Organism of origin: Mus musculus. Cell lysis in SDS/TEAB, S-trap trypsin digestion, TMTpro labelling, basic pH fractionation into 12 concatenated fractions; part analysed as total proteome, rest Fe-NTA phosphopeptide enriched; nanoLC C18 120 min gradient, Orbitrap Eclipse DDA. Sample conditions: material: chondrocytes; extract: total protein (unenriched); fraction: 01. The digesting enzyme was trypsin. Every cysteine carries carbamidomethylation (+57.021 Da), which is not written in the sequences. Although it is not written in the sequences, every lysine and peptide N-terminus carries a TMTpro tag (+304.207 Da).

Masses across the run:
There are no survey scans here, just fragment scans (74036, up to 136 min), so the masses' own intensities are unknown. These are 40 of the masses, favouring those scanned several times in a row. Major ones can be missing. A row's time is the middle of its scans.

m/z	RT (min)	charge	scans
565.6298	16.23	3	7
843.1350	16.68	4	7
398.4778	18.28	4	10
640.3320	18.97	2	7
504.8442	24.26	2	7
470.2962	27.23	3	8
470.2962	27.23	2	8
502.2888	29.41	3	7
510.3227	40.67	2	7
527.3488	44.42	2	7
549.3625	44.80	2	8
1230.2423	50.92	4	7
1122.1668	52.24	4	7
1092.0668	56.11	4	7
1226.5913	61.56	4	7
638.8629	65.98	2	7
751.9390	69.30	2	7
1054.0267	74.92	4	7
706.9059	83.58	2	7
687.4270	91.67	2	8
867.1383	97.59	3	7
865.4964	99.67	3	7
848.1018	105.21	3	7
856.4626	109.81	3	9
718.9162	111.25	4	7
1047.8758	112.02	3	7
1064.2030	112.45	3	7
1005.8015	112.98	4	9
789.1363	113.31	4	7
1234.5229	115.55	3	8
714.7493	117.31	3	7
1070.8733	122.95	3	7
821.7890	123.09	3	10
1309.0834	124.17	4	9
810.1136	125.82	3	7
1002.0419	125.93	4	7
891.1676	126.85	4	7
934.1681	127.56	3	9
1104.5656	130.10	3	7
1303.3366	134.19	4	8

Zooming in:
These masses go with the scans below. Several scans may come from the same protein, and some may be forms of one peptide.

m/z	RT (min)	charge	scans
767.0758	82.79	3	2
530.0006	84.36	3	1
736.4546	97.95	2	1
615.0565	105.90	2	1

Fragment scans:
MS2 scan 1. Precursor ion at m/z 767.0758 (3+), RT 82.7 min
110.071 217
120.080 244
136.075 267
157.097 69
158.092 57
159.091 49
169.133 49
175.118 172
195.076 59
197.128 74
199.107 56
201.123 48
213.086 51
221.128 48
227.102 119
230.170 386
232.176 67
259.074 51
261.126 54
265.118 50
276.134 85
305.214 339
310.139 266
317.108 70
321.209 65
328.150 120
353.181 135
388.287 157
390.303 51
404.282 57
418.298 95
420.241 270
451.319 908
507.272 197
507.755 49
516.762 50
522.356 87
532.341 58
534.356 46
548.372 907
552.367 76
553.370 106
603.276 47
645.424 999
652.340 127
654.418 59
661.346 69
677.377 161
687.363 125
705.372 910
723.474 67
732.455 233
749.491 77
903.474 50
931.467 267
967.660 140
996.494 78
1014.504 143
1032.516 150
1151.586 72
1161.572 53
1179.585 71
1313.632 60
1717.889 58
First choice: DSPTPETFQM[Oxidation]LSPPK
Confidence: almost certain, 99%
Alternatives: n/a
Peak labels:
645.424,y3
705.372,b4
451.319,y1
548.372,y2
305.214,cleaved tag
420.241,b1
931.467,b6
310.139,int(TPE-H2O)
120.080,imm F
732.455,y4
507.272,b2
677.377,a4
1032.516,b7
1014.504,b7-H2O
687.363,b4-H2O
328.150,int(TPE)
227.102,int(PE)
276.134,int(FQ)
1151.586,a8
1179.585,b8
199.107,int(PT)
261.126,int(M[Oxidation]L)
1161.572,b8-H2O
903.474,a6
201.123,int(LS)
603.276,int(PETFQ)

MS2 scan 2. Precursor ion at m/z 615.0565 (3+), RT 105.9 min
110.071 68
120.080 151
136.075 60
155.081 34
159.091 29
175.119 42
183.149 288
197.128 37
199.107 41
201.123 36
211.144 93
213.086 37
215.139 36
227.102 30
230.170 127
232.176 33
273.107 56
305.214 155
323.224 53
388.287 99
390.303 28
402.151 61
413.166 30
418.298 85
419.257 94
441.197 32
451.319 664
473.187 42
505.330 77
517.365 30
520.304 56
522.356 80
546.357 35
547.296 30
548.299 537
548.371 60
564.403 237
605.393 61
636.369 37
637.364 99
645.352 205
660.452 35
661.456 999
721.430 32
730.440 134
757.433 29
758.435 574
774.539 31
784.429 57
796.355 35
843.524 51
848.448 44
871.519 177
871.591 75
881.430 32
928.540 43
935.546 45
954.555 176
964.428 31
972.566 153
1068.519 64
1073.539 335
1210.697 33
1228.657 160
First choice: NEPLLTPIPLK
Confidence: almost certain, 99%
Alternatives: n/a
Peak labels:
661.456,y3
451.319,y1
758.435,b4
548.299,b2
183.149,int(PL-CO)
564.403,y2
645.352,b3
871.519,b5
954.555,b6-H2O
305.214,cleaved tag
972.566,b6
730.440,a4
419.257,b1
211.144,int(PL)
871.591,y5
520.304,a2
843.524,a5
199.107,int(TP)
197.128,int(LT-H2O)
215.139,int(LT)
774.539,y4
227.102,int(EP)

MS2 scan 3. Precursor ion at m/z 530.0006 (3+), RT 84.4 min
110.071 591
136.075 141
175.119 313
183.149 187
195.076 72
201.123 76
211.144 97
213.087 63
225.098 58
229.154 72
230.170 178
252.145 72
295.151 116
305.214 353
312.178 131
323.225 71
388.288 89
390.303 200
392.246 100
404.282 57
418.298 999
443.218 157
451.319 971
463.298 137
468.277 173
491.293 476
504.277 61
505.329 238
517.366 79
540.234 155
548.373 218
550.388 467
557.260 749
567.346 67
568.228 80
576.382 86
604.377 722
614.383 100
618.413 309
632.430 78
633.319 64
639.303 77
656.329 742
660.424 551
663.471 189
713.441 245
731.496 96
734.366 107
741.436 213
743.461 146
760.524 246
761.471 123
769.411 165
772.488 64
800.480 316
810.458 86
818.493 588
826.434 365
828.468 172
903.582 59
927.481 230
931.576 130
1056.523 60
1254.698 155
First choice: WLHSPLVK
Confidence: almost certain, 99%
Alternatives: n/a
Peak labels:
451.319,y1
604.377,b2
110.071,imm H
491.293,b1
550.388,y2
305.214,cleaved tag
760.524,y4
713.441,a3
741.436,b3
663.471,y3
828.468,b4
463.298,a1
810.458,b4-H2O
576.382,a2
Apparently also in the isolation window: LLETGLVNMHR (3+, m/z 529.64): y1 175.119, y2 312.178, y3 443.218, y4 557.260, y5 656.329, b3 660.424, b4 761.471, y6 769.411, b5 818.493, y7 826.434, y8 927.481, b6 931.576, y9 1056.523

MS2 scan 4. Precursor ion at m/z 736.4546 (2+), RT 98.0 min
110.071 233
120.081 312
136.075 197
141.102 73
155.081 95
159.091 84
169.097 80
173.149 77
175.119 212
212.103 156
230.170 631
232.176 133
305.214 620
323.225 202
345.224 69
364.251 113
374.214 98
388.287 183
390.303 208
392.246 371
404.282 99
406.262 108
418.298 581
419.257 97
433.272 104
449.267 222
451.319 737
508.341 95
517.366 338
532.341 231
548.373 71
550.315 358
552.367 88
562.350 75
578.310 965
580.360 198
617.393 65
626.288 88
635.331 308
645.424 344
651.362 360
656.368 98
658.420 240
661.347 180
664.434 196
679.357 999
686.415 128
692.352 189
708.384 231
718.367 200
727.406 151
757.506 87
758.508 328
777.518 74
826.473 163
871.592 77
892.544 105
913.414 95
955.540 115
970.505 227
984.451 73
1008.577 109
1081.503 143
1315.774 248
First choice: LVFLDEK
Confidence: about even, 50%
Alternatives: LVFIDEK, about even, 50%
Leucine and isoleucine cannot be told apart here.
Peak labels (top candidate):
451.319,y1
305.214,cleaved tag
418.298,b1
517.366,b2
120.081,imm F
390.303,a1
580.360,y2
664.434,b3
955.540,y5
892.544,b5
562.350,y2-H2O
777.518,b4

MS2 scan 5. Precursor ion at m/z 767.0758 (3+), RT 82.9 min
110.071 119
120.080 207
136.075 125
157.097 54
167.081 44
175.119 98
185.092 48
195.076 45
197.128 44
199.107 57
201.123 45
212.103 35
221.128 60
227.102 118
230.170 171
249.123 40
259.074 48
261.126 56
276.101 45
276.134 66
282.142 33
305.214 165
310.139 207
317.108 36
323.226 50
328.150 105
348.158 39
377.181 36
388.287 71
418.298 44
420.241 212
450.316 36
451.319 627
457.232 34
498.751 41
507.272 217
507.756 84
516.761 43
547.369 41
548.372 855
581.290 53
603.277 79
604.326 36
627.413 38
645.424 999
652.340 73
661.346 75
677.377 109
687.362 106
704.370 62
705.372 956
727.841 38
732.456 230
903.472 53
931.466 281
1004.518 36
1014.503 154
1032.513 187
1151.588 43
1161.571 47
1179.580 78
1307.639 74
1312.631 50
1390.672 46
Same precursor as scan 1 and at about the same time. Recurring here: that scan's b4, b6, b7, b8, y1, y2, y3 and y4.
First choice: DSPTPETFQM[Oxidation]LSPPK
Confidence: almost certain, 99%
Alternatives: n/a
Peak labels:
645.424,y3
705.372,b4
548.372,y2
451.319,y1
931.466,b6
732.456,y4
507.272,b2
420.241,b1
120.080,imm F
310.139,int(TPE-H2O)
1032.513,b7
305.214,cleaved tag
1014.503,b7-H2O
227.102,int(PE)
677.377,a4
687.362,b4-H2O
328.150,int(TPE)
603.277,int(PETFQ)
1179.580,b8
1307.639,b9
276.134,int(FQ)
221.128,int(TF-CO)
199.107,int(PT)
261.126,int(M[Oxidation]L)
157.097,int(SP-CO)
903.472,a6
185.092,int(SP)
1161.571,b8-H2O
1390.672,b10-CH4SO
201.123,int(LS)
276.101,int(QM[Oxidation])
167.081,int(SP-H2O)
1151.588,a8
249.123,int(TF)
348.158,int(M[Oxidation]LS)
627.413,y3-H2O
377.181,int(TFQ)
1004.518,a7
604.326,b3
282.142,int(SPP)

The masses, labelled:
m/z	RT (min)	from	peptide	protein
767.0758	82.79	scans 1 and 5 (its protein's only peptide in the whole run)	DSPTPETFQM[Oxidation]LSPPK	Plod2 (rests on one peptide)
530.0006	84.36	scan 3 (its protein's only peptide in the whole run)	WLHSPLVK	Gnl3l (rests on one peptide)
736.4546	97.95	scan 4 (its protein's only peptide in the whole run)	LVFLDEK (I or L uncertain)	Pkhd1 (or a close relative) (rests on one peptide)
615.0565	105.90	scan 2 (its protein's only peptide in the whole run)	NEPLLTPIPLK	Pola1 (rests on one peptide)